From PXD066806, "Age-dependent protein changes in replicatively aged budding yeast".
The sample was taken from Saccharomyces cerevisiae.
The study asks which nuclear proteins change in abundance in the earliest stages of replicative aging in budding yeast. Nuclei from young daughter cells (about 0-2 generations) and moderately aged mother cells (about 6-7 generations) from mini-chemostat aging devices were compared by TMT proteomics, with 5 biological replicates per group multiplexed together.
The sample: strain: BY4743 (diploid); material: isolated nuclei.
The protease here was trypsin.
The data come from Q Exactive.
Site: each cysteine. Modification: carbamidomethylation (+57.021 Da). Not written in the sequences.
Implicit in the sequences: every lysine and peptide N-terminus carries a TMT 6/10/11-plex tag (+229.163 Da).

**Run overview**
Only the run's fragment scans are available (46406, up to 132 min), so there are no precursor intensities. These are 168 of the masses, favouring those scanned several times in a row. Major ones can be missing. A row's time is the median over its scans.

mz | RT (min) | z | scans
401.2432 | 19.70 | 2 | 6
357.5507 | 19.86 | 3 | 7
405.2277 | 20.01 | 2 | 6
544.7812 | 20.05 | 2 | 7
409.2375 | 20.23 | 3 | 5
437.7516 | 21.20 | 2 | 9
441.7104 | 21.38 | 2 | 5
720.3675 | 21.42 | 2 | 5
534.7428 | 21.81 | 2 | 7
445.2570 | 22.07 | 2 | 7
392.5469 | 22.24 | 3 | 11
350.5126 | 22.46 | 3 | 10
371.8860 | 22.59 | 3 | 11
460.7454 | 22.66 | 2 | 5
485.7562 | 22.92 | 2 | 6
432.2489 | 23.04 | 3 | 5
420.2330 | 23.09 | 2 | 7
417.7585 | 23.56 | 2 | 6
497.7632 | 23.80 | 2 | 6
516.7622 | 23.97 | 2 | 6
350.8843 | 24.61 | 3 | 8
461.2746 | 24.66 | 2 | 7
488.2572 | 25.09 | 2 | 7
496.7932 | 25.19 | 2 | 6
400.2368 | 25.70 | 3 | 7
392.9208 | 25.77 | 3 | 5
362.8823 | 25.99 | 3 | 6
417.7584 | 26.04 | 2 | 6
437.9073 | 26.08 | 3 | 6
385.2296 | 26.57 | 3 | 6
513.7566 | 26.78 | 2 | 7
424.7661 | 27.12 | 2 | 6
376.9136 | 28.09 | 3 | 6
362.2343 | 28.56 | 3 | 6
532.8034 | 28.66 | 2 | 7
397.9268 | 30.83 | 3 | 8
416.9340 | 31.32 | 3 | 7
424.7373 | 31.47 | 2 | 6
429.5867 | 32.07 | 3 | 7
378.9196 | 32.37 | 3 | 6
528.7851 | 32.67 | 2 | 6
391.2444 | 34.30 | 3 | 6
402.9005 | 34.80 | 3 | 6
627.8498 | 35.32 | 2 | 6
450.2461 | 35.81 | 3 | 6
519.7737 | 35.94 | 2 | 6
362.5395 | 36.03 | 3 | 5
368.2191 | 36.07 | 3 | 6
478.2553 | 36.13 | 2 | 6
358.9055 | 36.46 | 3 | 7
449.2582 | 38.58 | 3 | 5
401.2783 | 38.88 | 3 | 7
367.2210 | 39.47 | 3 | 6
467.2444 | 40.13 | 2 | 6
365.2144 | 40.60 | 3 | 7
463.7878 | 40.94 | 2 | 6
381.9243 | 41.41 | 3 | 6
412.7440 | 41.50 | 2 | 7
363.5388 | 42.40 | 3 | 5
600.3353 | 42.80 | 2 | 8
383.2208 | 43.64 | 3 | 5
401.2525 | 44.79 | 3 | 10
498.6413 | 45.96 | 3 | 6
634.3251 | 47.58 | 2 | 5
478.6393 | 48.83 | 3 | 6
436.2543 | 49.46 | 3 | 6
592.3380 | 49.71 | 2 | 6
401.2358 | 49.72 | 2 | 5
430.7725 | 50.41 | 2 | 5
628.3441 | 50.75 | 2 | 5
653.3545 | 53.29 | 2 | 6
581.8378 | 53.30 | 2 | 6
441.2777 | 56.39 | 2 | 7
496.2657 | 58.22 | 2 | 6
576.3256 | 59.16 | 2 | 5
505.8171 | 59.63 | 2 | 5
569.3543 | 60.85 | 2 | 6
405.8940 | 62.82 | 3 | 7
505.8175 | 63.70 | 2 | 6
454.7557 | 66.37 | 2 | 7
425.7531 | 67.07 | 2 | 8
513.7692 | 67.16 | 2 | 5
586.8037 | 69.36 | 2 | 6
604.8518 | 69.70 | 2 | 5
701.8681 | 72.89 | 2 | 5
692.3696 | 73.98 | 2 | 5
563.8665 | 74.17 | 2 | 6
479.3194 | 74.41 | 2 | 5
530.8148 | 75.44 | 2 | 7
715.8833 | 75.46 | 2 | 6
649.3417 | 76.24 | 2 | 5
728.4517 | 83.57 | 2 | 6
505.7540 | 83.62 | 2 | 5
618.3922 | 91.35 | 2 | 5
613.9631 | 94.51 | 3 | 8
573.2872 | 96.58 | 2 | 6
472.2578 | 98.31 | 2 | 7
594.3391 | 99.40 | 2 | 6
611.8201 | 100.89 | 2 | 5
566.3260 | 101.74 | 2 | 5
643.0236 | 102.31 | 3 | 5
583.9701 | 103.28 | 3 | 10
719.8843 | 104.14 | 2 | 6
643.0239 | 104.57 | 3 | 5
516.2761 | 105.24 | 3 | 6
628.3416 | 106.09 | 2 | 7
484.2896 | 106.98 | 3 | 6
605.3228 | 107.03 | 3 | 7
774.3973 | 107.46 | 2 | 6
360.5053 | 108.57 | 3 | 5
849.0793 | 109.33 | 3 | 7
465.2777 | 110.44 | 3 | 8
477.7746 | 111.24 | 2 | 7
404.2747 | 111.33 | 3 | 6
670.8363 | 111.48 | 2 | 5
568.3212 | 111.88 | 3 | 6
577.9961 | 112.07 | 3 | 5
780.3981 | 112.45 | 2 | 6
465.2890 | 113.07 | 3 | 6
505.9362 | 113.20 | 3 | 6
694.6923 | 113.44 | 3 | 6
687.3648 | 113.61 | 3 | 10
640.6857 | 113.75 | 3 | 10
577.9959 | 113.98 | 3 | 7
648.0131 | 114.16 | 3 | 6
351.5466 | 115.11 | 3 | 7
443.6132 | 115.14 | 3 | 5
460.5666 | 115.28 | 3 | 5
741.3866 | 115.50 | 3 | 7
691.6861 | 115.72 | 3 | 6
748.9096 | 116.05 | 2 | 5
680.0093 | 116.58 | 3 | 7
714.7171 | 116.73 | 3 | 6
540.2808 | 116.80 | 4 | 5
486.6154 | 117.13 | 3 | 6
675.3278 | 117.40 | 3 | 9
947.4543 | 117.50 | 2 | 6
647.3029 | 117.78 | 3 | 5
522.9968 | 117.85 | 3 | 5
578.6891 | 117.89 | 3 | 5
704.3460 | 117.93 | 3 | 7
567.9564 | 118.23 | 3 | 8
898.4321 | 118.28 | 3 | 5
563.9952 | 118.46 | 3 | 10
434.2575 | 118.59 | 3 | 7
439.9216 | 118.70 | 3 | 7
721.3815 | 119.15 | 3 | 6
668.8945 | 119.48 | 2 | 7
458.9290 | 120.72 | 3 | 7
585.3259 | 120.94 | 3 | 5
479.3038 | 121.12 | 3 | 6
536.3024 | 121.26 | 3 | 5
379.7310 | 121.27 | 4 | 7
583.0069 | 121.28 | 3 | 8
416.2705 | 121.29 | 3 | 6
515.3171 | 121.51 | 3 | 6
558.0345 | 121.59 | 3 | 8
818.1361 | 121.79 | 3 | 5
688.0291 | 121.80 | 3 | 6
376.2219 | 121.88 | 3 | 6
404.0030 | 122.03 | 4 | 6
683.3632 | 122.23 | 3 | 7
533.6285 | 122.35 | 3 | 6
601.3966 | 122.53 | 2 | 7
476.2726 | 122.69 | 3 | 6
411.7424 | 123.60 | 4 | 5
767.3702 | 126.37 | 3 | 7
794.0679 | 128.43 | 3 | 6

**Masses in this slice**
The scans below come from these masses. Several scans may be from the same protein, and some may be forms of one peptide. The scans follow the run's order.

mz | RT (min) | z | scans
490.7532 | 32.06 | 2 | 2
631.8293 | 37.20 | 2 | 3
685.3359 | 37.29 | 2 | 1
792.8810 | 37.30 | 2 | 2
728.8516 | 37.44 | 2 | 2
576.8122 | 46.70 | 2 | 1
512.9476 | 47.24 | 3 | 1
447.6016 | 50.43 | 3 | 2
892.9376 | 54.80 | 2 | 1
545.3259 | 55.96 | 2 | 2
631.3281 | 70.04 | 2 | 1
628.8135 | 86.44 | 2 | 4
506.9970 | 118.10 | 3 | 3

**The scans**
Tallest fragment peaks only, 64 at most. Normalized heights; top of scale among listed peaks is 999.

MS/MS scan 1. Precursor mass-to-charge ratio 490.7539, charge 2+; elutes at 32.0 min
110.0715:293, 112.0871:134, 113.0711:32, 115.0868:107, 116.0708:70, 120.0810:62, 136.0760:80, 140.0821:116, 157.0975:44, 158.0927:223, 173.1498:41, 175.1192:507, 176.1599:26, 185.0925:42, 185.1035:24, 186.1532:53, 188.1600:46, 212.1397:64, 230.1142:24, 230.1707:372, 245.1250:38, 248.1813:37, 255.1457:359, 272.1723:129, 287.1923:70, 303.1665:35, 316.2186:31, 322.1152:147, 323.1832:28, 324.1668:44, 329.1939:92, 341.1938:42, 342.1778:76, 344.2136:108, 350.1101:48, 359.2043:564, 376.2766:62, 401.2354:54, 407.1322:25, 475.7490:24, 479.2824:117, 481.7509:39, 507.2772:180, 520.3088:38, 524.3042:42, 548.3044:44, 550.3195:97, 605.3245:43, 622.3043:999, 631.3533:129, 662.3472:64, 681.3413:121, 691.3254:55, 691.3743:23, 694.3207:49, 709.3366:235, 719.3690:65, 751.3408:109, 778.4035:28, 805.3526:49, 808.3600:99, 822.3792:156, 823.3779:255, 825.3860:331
Ions assigned: 112.0871 immonium R-NH3, 136.0760 immonium Y, 157.0975 SP-CO internal, 158.0927 y1-NH3, 175.1192 y1, 185.0925 SP internal, 230.1707 intact tag, 255.1457 y2-NH3, 272.1723 y2, 287.1923 b1, 316.2186 a2, 341.1938 y3-H2O, 342.1778 y3-NH3, 344.2136 b2, 359.2043 y3, 479.2824 a3, 481.7509 p-H2O^2, 507.2772 b3, 622.3043 b4, 681.3413 a5, 691.3254 b5-H2O, 694.3207 y6, 709.3366 b5
Best candidate: GGYDSPR - confident
Source protein: Serine/arginine (SR)-type shuttling mRNA binding protein NPL3 (NPL3, Q01560)

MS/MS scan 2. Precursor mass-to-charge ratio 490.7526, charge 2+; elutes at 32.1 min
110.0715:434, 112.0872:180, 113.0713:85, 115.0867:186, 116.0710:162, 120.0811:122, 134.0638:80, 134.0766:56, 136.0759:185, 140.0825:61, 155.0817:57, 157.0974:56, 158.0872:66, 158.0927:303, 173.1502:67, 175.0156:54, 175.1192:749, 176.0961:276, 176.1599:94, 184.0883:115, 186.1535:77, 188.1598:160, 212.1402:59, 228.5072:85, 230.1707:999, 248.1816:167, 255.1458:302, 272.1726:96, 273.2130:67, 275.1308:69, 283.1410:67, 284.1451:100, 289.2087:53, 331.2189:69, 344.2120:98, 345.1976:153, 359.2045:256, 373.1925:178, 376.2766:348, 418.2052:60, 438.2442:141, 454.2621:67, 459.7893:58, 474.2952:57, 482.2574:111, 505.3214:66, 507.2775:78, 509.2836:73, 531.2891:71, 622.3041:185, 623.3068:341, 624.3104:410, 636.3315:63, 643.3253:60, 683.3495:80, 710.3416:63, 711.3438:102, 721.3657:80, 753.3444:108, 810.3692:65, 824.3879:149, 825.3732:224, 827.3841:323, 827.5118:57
The same precursor as scan 1 and at about the same time. The peaks in common include that scan's b2, b3, b4, y1, y2 and y3.
Ions assigned: 112.0872 immonium R-NH3, 136.0759 immonium Y, 158.0927 y1-NH3, 175.1192 y1, 230.1707 intact tag, 255.1458 y2-NH3, 272.1726 y2, 344.2120 b2, 359.2045 y3, 507.2775 b3, 622.3041 b4
Best candidate: GGYDSPR - probable
Source protein: Serine/arginine (SR)-type shuttling mRNA binding protein NPL3 (NPL3, Q01560)

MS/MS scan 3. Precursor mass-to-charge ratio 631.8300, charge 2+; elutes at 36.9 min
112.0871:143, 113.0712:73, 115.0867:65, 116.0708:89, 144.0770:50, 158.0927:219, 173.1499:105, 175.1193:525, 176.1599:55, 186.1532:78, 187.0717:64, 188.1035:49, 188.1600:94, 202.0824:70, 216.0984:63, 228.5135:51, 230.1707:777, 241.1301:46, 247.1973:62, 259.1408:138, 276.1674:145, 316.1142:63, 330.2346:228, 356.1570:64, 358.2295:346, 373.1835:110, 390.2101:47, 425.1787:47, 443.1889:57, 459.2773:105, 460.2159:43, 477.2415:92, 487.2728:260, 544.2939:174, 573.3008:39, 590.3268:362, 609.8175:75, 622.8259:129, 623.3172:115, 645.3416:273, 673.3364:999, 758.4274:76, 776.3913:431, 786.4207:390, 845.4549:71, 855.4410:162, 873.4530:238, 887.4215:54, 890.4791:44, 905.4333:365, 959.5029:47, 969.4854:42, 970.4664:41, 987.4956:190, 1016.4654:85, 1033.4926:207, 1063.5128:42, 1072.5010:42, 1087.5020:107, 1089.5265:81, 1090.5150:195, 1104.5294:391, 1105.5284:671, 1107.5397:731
Ions assigned: 112.0871 immonium R-NH3, 158.0927 y1-NH3, 175.1193 y1, 187.0717 EG internal, 188.1035 NT-CO internal, 202.0824 SN internal, 216.0984 NT internal, 230.1707 intact tag, 259.1408 y2-NH3, 276.1674 y2, 316.1142 EGE internal, 330.2346 a1, 358.2295 b1, 373.1835 y3-NH3, 390.2101 y3, 459.2773 a2, 460.2159 y4-NH3, 477.2415 y4, 487.2728 b2, 544.2939 b3, 573.3008 y5-NH3, 590.3268 y5, 622.8259 p-H2O^2, 623.3172 p-NH3^2, 645.3416 a4, 673.3364 b4, 758.4274 a5, 776.3913 y7, 786.4207 b5, 845.4549 a6, 855.4410 b6-H2O, 873.4530 b6, 887.4215 y8-H2O, 905.4333 y8, 959.5029 a7, 969.4854 b7-H2O, 970.4664 b7-NH3, 987.4956 b7
Best candidate: QEGELSNTR - confident
Source protein: Serine/arginine (SR)-type shuttling mRNA binding protein NPL3 (NPL3, Q01560)

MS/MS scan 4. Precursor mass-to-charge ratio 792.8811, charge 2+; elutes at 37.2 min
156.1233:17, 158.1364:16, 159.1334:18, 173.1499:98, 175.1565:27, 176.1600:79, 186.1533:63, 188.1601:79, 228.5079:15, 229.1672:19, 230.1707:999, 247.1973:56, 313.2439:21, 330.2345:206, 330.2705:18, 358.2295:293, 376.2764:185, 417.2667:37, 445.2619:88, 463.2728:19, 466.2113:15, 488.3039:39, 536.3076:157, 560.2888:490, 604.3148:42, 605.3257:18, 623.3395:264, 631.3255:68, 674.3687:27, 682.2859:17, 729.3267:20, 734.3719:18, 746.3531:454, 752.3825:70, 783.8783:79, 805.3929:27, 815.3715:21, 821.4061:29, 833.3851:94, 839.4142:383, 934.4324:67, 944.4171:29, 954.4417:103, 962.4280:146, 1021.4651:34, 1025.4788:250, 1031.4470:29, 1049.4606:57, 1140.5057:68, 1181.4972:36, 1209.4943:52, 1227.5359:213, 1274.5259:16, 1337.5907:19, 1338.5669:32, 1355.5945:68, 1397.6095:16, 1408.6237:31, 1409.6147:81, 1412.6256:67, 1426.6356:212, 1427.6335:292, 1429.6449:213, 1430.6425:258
Ions assigned: 230.1707 intact tag, 330.2345 a1, 358.2295 b1, 376.2764 y1, 417.2667 a2, 445.2619 b2, 536.3076 y2, 560.2888 b3, 605.3257 y3-H2O, 623.3395 y3, 631.3255 b4, 729.3267 b5-NH3, 734.3719 y4-H2O, 746.3531 b5, 752.3825 y4, 783.8783 p-H2O^2, 805.3929 a6, 815.3715 b6-H2O, 821.4061 y5-H2O, 833.3851 b6, 839.4142 y5, 934.4324 a7, 944.4171 b7-H2O, 954.4417 y6, 962.4280 b7, 1021.4651 a8, 1025.4788 y7, 1031.4470 b8-H2O, 1049.4606 b8, 1140.5057 y8, 1181.4972 a9, 1209.4943 b9, 1227.5359 y9
Best candidate: QSDADSESCK - confident
Source protein: Peroxiredoxin AHP1 (AHP1, P38013)

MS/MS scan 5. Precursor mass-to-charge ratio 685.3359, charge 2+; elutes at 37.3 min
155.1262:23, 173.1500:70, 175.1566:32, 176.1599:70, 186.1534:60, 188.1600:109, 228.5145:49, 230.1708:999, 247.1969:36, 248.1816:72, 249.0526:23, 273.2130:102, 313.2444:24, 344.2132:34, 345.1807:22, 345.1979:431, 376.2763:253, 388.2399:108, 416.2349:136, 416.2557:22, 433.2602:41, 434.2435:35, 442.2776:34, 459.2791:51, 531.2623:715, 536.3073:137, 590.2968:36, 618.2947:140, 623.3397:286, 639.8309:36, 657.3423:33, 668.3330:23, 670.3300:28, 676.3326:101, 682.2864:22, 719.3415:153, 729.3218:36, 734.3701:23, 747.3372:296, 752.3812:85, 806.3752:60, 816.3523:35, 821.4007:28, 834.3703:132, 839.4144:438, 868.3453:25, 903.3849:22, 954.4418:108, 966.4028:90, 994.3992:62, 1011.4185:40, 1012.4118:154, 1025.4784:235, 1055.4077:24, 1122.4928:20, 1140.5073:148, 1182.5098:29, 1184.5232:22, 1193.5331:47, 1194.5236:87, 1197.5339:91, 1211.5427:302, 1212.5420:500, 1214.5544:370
Compared with scan 4, the neutral mass is about 215.09 Da lighter. Recurring here: scan 4's y1, y2, y3, y4, y5, y6 and y7. Shifted by that mass: scan 4's b3 to 345.1979 (b1 here), b4 to 416.2349 (b2 here), b5 to 531.2623 (b3 here), b6 to 618.2947 (b4 here), b7 to 747.3372 (b5 here).
Ions assigned: 230.1708 intact tag, 345.1979 b1, 376.2763 y1, 388.2399 a2, 416.2349 b2, 531.2623 b3, 536.3073 y2, 590.2968 a4, 618.2947 b4, 623.3397 y3, 676.3326 p-H2O^2, 719.3415 a5, 729.3218 b5-H2O, 734.3701 y4-H2O, 747.3372 b5, 752.3812 y4, 806.3752 a6, 816.3523 b6-H2O, 821.4007 y5-H2O, 834.3703 b6, 839.4144 y5, 954.4418 y6, 966.4028 a7, 994.3992 b7, 1025.4784 y7
Best candidate: DADSESCK - confident
Source protein: Peroxiredoxin AHP1 (AHP1, P38013)

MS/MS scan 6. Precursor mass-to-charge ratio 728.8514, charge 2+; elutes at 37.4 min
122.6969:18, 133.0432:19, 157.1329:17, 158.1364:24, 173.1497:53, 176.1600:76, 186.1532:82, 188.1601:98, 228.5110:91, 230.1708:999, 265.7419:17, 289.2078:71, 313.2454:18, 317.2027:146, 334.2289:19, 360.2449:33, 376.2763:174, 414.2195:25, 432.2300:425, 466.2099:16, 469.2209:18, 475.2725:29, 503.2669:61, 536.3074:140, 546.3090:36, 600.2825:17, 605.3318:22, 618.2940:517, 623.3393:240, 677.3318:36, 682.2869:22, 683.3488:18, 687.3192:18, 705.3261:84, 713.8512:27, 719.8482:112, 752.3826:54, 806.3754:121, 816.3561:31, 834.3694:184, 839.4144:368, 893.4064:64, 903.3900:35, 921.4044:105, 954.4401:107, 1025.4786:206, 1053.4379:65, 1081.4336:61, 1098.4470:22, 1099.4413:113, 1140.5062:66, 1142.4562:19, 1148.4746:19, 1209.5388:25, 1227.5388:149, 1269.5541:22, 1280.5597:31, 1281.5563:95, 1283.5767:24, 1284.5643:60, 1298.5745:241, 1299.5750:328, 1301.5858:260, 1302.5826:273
Compared with scan 5, the neutral mass is about 87.03 Da heavier. Recurring here: scan 5's y1, y2, y3, y4, y5, y6 and y7. Shifted by that mass: scan 5's b1 to 432.2300 (b2 here), b2 to 503.2669 (b3 here), b3 to 618.2940 (b4 here), b4 to 705.3261 (b5 here), b5 to 834.3694 (b6 here).
Ions assigned: 133.0432 immonium C(cam), 230.1708 intact tag, 289.2078 a1, 317.2027 b1, 376.2763 y1, 414.2195 b2-H2O, 432.2300 b2, 475.2725 a3, 503.2669 b3, 536.3074 y2, 600.2825 b4-H2O, 605.3318 y3-H2O, 618.2940 b4, 623.3393 y3, 677.3318 a5, 687.3192 b5-H2O, 705.3261 b5, 719.8482 p-H2O^2, 752.3826 y4, 806.3754 a6, 816.3561 b6-H2O, 834.3694 b6, 839.4144 y5, 893.4064 a7, 903.3900 b7-H2O, 921.4044 b7, 954.4401 y6, 1025.4786 y7, 1053.4379 a8, 1081.4336 b8, 1140.5062 y8
Best candidate: SDADSESCK - confident
Source protein: Peroxiredoxin AHP1 (AHP1, P38013)

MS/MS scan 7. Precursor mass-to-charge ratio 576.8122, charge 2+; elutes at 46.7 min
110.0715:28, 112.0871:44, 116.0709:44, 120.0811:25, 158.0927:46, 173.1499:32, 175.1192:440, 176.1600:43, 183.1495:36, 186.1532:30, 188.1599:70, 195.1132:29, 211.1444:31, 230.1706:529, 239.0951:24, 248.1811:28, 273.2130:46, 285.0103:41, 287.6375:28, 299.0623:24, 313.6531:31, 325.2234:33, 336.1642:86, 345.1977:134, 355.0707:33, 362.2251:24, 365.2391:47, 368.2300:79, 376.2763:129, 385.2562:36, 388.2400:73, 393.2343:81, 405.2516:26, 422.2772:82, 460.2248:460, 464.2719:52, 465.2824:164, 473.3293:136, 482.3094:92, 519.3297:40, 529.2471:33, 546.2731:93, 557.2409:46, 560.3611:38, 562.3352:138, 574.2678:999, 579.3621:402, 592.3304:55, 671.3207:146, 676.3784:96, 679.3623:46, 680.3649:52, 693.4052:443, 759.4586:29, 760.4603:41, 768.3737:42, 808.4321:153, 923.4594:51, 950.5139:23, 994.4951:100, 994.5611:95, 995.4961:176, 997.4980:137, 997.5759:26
Ions assigned: 112.0871 immonium R-NH3, 158.0927 y1-NH3, 175.1192 y1, 183.1495 PI-CO internal, 195.1132 PP internal, 211.1444 PI internal, 230.1706 intact tag, 345.1977 b1, 368.2300 y3-NH3, 385.2562 y3, 405.2516 PPPI internal, 460.2248 b2, 465.2824 y4-NH3, 482.3094 y4, 546.2731 a3, 557.2409 b3-NH3, 562.3352 y5-NH3, 574.2678 b3, 579.3621 y5, 671.3207 b4, 676.3784 y6-NH3, 693.4052 y6, 768.3737 b5, 808.4321 y7
Best candidate: DDNPPPIR - confident
Source protein: Serine/arginine (SR)-type shuttling mRNA binding protein NPL3 (NPL3, Q01560)

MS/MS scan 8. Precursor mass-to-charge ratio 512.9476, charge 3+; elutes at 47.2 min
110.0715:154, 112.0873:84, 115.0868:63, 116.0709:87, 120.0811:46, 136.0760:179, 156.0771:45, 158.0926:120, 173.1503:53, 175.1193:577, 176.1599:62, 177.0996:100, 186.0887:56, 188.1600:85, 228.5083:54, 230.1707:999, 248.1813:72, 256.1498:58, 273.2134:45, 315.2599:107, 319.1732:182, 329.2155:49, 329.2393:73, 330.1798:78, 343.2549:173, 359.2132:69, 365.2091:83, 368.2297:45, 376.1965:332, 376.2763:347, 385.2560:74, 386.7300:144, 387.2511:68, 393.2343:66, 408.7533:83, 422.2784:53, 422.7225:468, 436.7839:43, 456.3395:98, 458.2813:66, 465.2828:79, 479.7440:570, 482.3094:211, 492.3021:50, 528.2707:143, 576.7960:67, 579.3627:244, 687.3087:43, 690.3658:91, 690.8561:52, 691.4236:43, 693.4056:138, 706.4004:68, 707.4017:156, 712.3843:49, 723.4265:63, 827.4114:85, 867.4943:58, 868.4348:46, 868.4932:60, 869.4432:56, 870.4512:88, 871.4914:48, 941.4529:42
Relative to scan 7, the neutral mass is about 384.21 Da heavier. Shared peaks include scan 7's y1, y3, y4, y5 and y6.
Ions assigned: 112.0873 immonium R-NH3, 158.0926 y1-NH3, 175.1193 y1, 230.1707 intact tag, 329.2393 b1, 365.2091 b4^2, 368.2297 y3-NH3, 385.2560 y3, 422.7225 b5^2, 458.2813 b2, 465.2828 y4-NH3, 479.7440 b6^2, 482.3094 y4, 528.2707 b7^2, 576.7960 b8^2, 579.3627 y5, 693.4056 y6, 712.3843 b4-NH3, 827.4114 b5-NH3, 941.4529 b6-NH3
Best candidate: VERDDNPPPIR - confident
Source protein: Serine/arginine (SR)-type shuttling mRNA binding protein NPL3 (NPL3, Q01560)

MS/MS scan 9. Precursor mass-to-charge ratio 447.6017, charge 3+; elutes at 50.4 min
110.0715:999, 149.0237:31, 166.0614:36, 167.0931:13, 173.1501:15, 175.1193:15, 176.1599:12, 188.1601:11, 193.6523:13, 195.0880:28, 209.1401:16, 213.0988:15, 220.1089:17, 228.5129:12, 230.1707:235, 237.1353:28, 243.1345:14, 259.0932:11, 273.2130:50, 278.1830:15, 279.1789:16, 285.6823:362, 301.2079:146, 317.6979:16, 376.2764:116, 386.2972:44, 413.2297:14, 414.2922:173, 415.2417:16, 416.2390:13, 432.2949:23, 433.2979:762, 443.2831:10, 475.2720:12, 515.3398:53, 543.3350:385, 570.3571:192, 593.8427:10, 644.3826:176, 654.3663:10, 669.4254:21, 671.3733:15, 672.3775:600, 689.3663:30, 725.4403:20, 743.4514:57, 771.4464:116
Ions assigned: 110.0715 immonium H, 167.0931 HG-CO internal, 195.0880 HG internal, 209.1401 VH-CO internal, 230.1707 intact tag, 237.1353 VH internal, 243.1345 IE internal, 259.0932 EE internal, 273.2130 a1, 285.6823 y3^2, 301.2079 b1, 376.2764 y1, 386.2972 a2, 414.2922 b2, 433.2979 y2, 515.3398 a3, 543.3350 b3, 570.3571 y3, 644.3826 a4, 654.3663 b4-H2O, 669.4254 y4, 672.3775 b4, 743.4514 a5, 771.4464 b5
Best candidate: AIEEVHGK - confident
Source protein: Serine/arginine (SR)-type shuttling mRNA binding protein NPL3 (NPL3, Q01560)

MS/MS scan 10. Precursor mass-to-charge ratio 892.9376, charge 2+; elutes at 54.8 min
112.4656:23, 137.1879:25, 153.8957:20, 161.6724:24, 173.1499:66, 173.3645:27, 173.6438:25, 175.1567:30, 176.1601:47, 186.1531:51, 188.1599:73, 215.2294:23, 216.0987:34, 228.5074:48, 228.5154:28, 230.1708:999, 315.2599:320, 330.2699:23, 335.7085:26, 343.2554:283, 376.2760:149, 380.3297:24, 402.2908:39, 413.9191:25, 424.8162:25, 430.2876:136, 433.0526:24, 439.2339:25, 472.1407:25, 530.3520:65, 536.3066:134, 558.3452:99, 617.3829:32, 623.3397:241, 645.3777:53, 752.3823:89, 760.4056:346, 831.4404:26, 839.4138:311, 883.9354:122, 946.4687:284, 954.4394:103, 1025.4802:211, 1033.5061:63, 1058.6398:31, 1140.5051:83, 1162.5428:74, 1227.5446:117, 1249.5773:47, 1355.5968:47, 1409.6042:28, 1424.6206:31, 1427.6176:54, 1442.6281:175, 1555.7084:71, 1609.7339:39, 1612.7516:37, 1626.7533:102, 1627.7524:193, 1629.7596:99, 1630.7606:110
Relative to scan 4, this peptide measures about 200.11 Da heavier. Recurring here: that scan's y2, y3, y4, y5, y6, y7, y8 and y9. Moved by the same mass: scan 4's b1 to 558.3452 (b3 here), b2 to 645.3777 (b4 here), b3 to 760.4056 (b5 here), b4 to 831.4404 (b6 here), b5 to 946.4687 (b7 here).
Ions assigned: 216.0987 SQ internal, 230.1708 intact tag, 315.2599 a1, 343.2554 b1, 376.2760 y1, 402.2908 a2, 430.2876 b2, 530.3520 a3, 536.3066 y2, 558.3452 b3, 617.3829 a4, 623.3397 y3, 645.3777 b4, 752.3823 y4, 760.4056 b5, 831.4404 b6, 839.4138 y5, 883.9354 p-H2O^2, 946.4687 b7, 954.4394 y6, 1025.4802 y7, 1033.5061 b8, 1140.5051 y8, 1162.5428 b9, 1227.5446 y9, 1249.5773 b10, 1355.5968 y10, 1409.6042 b11, 1424.6206 y11-H2O, 1442.6281 y11
Best candidate: ISQSDADSESCK - confident
Source protein: Peroxiredoxin AHP1 (AHP1, P38013)

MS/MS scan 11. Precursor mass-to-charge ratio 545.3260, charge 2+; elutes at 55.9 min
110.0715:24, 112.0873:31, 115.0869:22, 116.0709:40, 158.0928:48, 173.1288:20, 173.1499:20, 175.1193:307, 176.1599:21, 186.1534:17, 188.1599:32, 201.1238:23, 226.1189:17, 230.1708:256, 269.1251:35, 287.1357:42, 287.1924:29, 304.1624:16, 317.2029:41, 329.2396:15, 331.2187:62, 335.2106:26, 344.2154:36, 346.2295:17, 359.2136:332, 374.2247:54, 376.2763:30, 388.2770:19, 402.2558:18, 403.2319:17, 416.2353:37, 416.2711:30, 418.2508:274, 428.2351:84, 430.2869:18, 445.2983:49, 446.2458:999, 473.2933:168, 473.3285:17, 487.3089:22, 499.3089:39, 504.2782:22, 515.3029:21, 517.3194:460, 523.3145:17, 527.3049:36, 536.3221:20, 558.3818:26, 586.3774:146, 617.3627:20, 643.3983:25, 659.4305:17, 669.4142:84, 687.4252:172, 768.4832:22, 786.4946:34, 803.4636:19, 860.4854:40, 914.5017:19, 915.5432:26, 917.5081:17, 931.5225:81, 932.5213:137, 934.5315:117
Ions assigned: 112.0873 immonium R-NH3, 158.0928 y1-NH3, 175.1193 y1, 230.1708 intact tag, 287.1357 y2-NH3, 287.1924 b1, 304.1624 y2, 346.2295 a2, 374.2247 b2, 403.2319 y3, 445.2983 a3, 473.2933 b3, 504.2782 y4, 536.3221 p-H2O^2, 558.3818 a4, 586.3774 b4, 617.3627 y5, 659.4305 a5, 669.4142 b5-H2O, 687.4252 b5, 768.4832 b6-H2O, 786.4946 b6, 803.4636 y7, 915.5432 b7
Best candidate: GSVITVER - confident
Source protein: Serine/arginine (SR)-type shuttling mRNA binding protein NPL3 (NPL3, Q01560)

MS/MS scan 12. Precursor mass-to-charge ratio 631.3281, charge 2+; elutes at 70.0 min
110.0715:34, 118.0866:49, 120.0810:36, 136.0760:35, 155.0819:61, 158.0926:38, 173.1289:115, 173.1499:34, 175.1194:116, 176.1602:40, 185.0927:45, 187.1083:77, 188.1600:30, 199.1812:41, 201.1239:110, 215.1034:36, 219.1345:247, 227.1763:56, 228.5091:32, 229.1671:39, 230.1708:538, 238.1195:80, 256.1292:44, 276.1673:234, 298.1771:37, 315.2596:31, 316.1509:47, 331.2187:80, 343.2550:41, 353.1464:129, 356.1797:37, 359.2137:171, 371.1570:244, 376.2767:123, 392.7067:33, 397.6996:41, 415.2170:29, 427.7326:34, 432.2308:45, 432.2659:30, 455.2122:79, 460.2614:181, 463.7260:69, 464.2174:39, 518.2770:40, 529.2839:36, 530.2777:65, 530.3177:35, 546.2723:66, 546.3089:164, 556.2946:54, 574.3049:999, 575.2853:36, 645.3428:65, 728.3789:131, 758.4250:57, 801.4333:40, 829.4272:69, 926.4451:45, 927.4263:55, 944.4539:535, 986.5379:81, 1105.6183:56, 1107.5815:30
Ions assigned: 118.0866 y1, 155.0819 PG internal, 187.1083 DV-CO internal, 201.1239 y2-H2O, 215.1034 DV internal, 219.1345 y2, 230.1708 intact tag, 238.1195 PGT-H2O internal, 256.1292 PGT internal, 316.1509 TDV internal, 331.2187 a1, 359.2137 b1, 371.1570 PGTD internal, 415.2170 y4-H2O, 432.2659 a2, 460.2614 b2, 546.3089 a3, 556.2946 b3-H2O, 574.3049 b3, 728.3789 b5, 801.4333 a6, 829.4272 b6, 926.4451 b7-H2O, 927.4263 b7-NH3, 944.4539 b7
Best candidate: ETNPGTDVTV - confident
Source protein: Peroxiredoxin AHP1 (AHP1, P38013)

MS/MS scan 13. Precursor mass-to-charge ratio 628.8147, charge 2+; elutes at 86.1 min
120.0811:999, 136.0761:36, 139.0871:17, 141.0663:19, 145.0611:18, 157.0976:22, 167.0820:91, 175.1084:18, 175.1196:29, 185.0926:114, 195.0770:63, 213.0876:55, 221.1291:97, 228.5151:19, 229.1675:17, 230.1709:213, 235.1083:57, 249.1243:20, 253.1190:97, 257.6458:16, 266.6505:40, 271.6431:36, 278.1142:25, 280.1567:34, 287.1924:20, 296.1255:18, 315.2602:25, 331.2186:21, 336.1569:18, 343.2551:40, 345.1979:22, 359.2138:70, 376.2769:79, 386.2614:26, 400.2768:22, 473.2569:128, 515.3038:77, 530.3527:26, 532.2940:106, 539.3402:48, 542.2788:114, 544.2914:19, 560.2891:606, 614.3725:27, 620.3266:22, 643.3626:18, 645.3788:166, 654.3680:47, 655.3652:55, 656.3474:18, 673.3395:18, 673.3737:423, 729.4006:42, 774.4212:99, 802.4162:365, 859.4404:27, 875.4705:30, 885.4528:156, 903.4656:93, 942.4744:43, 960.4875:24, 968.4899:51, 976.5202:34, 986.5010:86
Ions assigned: 120.0811 immonium F, 221.1291 TF-CO internal, 230.1709 intact tag, 235.1083 y2-H2O, 249.1243 TF internal, 253.1190 y2, 331.2186 a1, 336.1569 y3-H2O, 359.2138 b1, 473.2569 b2, 532.2940 a3, 542.2788 b3-H2O, 560.2891 b3, 645.3788 a4, 655.3652 b4-H2O, 656.3474 b4-NH3, 673.3737 b4, 774.4212 a5, 802.4162 b5, 875.4705 a6, 885.4528 b6-H2O, 903.4656 b6, 986.5010 b7-H2O
Best candidate: ENSLETTFS - confident
Source protein: Serine/arginine (SR)-type shuttling mRNA binding protein NPL3 (NPL3, Q01560)

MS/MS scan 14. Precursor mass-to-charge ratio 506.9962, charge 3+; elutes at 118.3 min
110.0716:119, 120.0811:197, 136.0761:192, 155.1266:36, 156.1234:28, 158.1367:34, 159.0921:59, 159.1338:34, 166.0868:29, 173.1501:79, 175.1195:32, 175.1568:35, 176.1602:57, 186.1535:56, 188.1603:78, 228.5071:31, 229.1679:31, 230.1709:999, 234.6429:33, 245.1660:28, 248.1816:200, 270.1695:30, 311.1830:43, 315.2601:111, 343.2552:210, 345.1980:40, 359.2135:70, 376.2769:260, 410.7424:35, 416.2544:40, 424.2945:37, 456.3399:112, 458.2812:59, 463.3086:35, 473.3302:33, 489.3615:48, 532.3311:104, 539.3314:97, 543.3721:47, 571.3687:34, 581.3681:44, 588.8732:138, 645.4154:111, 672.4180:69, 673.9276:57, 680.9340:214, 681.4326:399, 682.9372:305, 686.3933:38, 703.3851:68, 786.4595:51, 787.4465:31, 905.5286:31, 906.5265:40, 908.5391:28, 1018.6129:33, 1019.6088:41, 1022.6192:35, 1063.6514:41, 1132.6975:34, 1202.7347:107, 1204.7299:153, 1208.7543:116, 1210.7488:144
Ions assigned: 230.1709 intact tag, 315.2601 a1, 343.2552 b1, 376.2769 y1, 424.2945 y3^2, 456.3399 b2, 532.3311 y5^2, 543.3721 b3, 588.8732 y6^2, 672.4180 b4, 786.4595 b5, 1063.6514 y5
Best candidate: LISENKK - confident
Source protein: Peroxiredoxin AHP1 (AHP1, P38013)

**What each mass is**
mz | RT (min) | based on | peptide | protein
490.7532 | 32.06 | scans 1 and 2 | GGYDSPR | NPL3
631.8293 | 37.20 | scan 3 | QEGELSNTR | NPL3
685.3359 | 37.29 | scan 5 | DADSESCK | AHP1
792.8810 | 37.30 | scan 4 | QSDADSESCK | AHP1
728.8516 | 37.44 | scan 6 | SDADSESCK | AHP1
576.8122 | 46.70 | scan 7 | DDNPPPIR | NPL3
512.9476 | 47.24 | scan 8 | VERDDNPPPIR | NPL3
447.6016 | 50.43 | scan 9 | AIEEVHGK | NPL3
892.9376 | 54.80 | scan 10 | ISQSDADSESCK | AHP1
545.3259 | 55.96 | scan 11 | GSVITVER | NPL3
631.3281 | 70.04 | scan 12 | ETNPGTDVTV | AHP1
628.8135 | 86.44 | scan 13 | ENSLETTFS | NPL3
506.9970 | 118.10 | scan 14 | LISENKK | AHP1

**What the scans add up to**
- Scans 1, 2, 3, 7, 8, 9, 11 and 13: 7 peptides of Serine/arginine (SR)-type shuttling mRNA binding protein NPL3 (NPL3, Q01560). These scans cover residues 118-126, 174-181, 222-230, 265-280 and 345-351 of its 414 residues.
- Scans 4, 5, 6, 10, 12 and 14: 6 peptides of Peroxiredoxin AHP1 (AHP1, P38013). These scans cover residues 21-32, 42-48 and 157-166 of its 176 residues.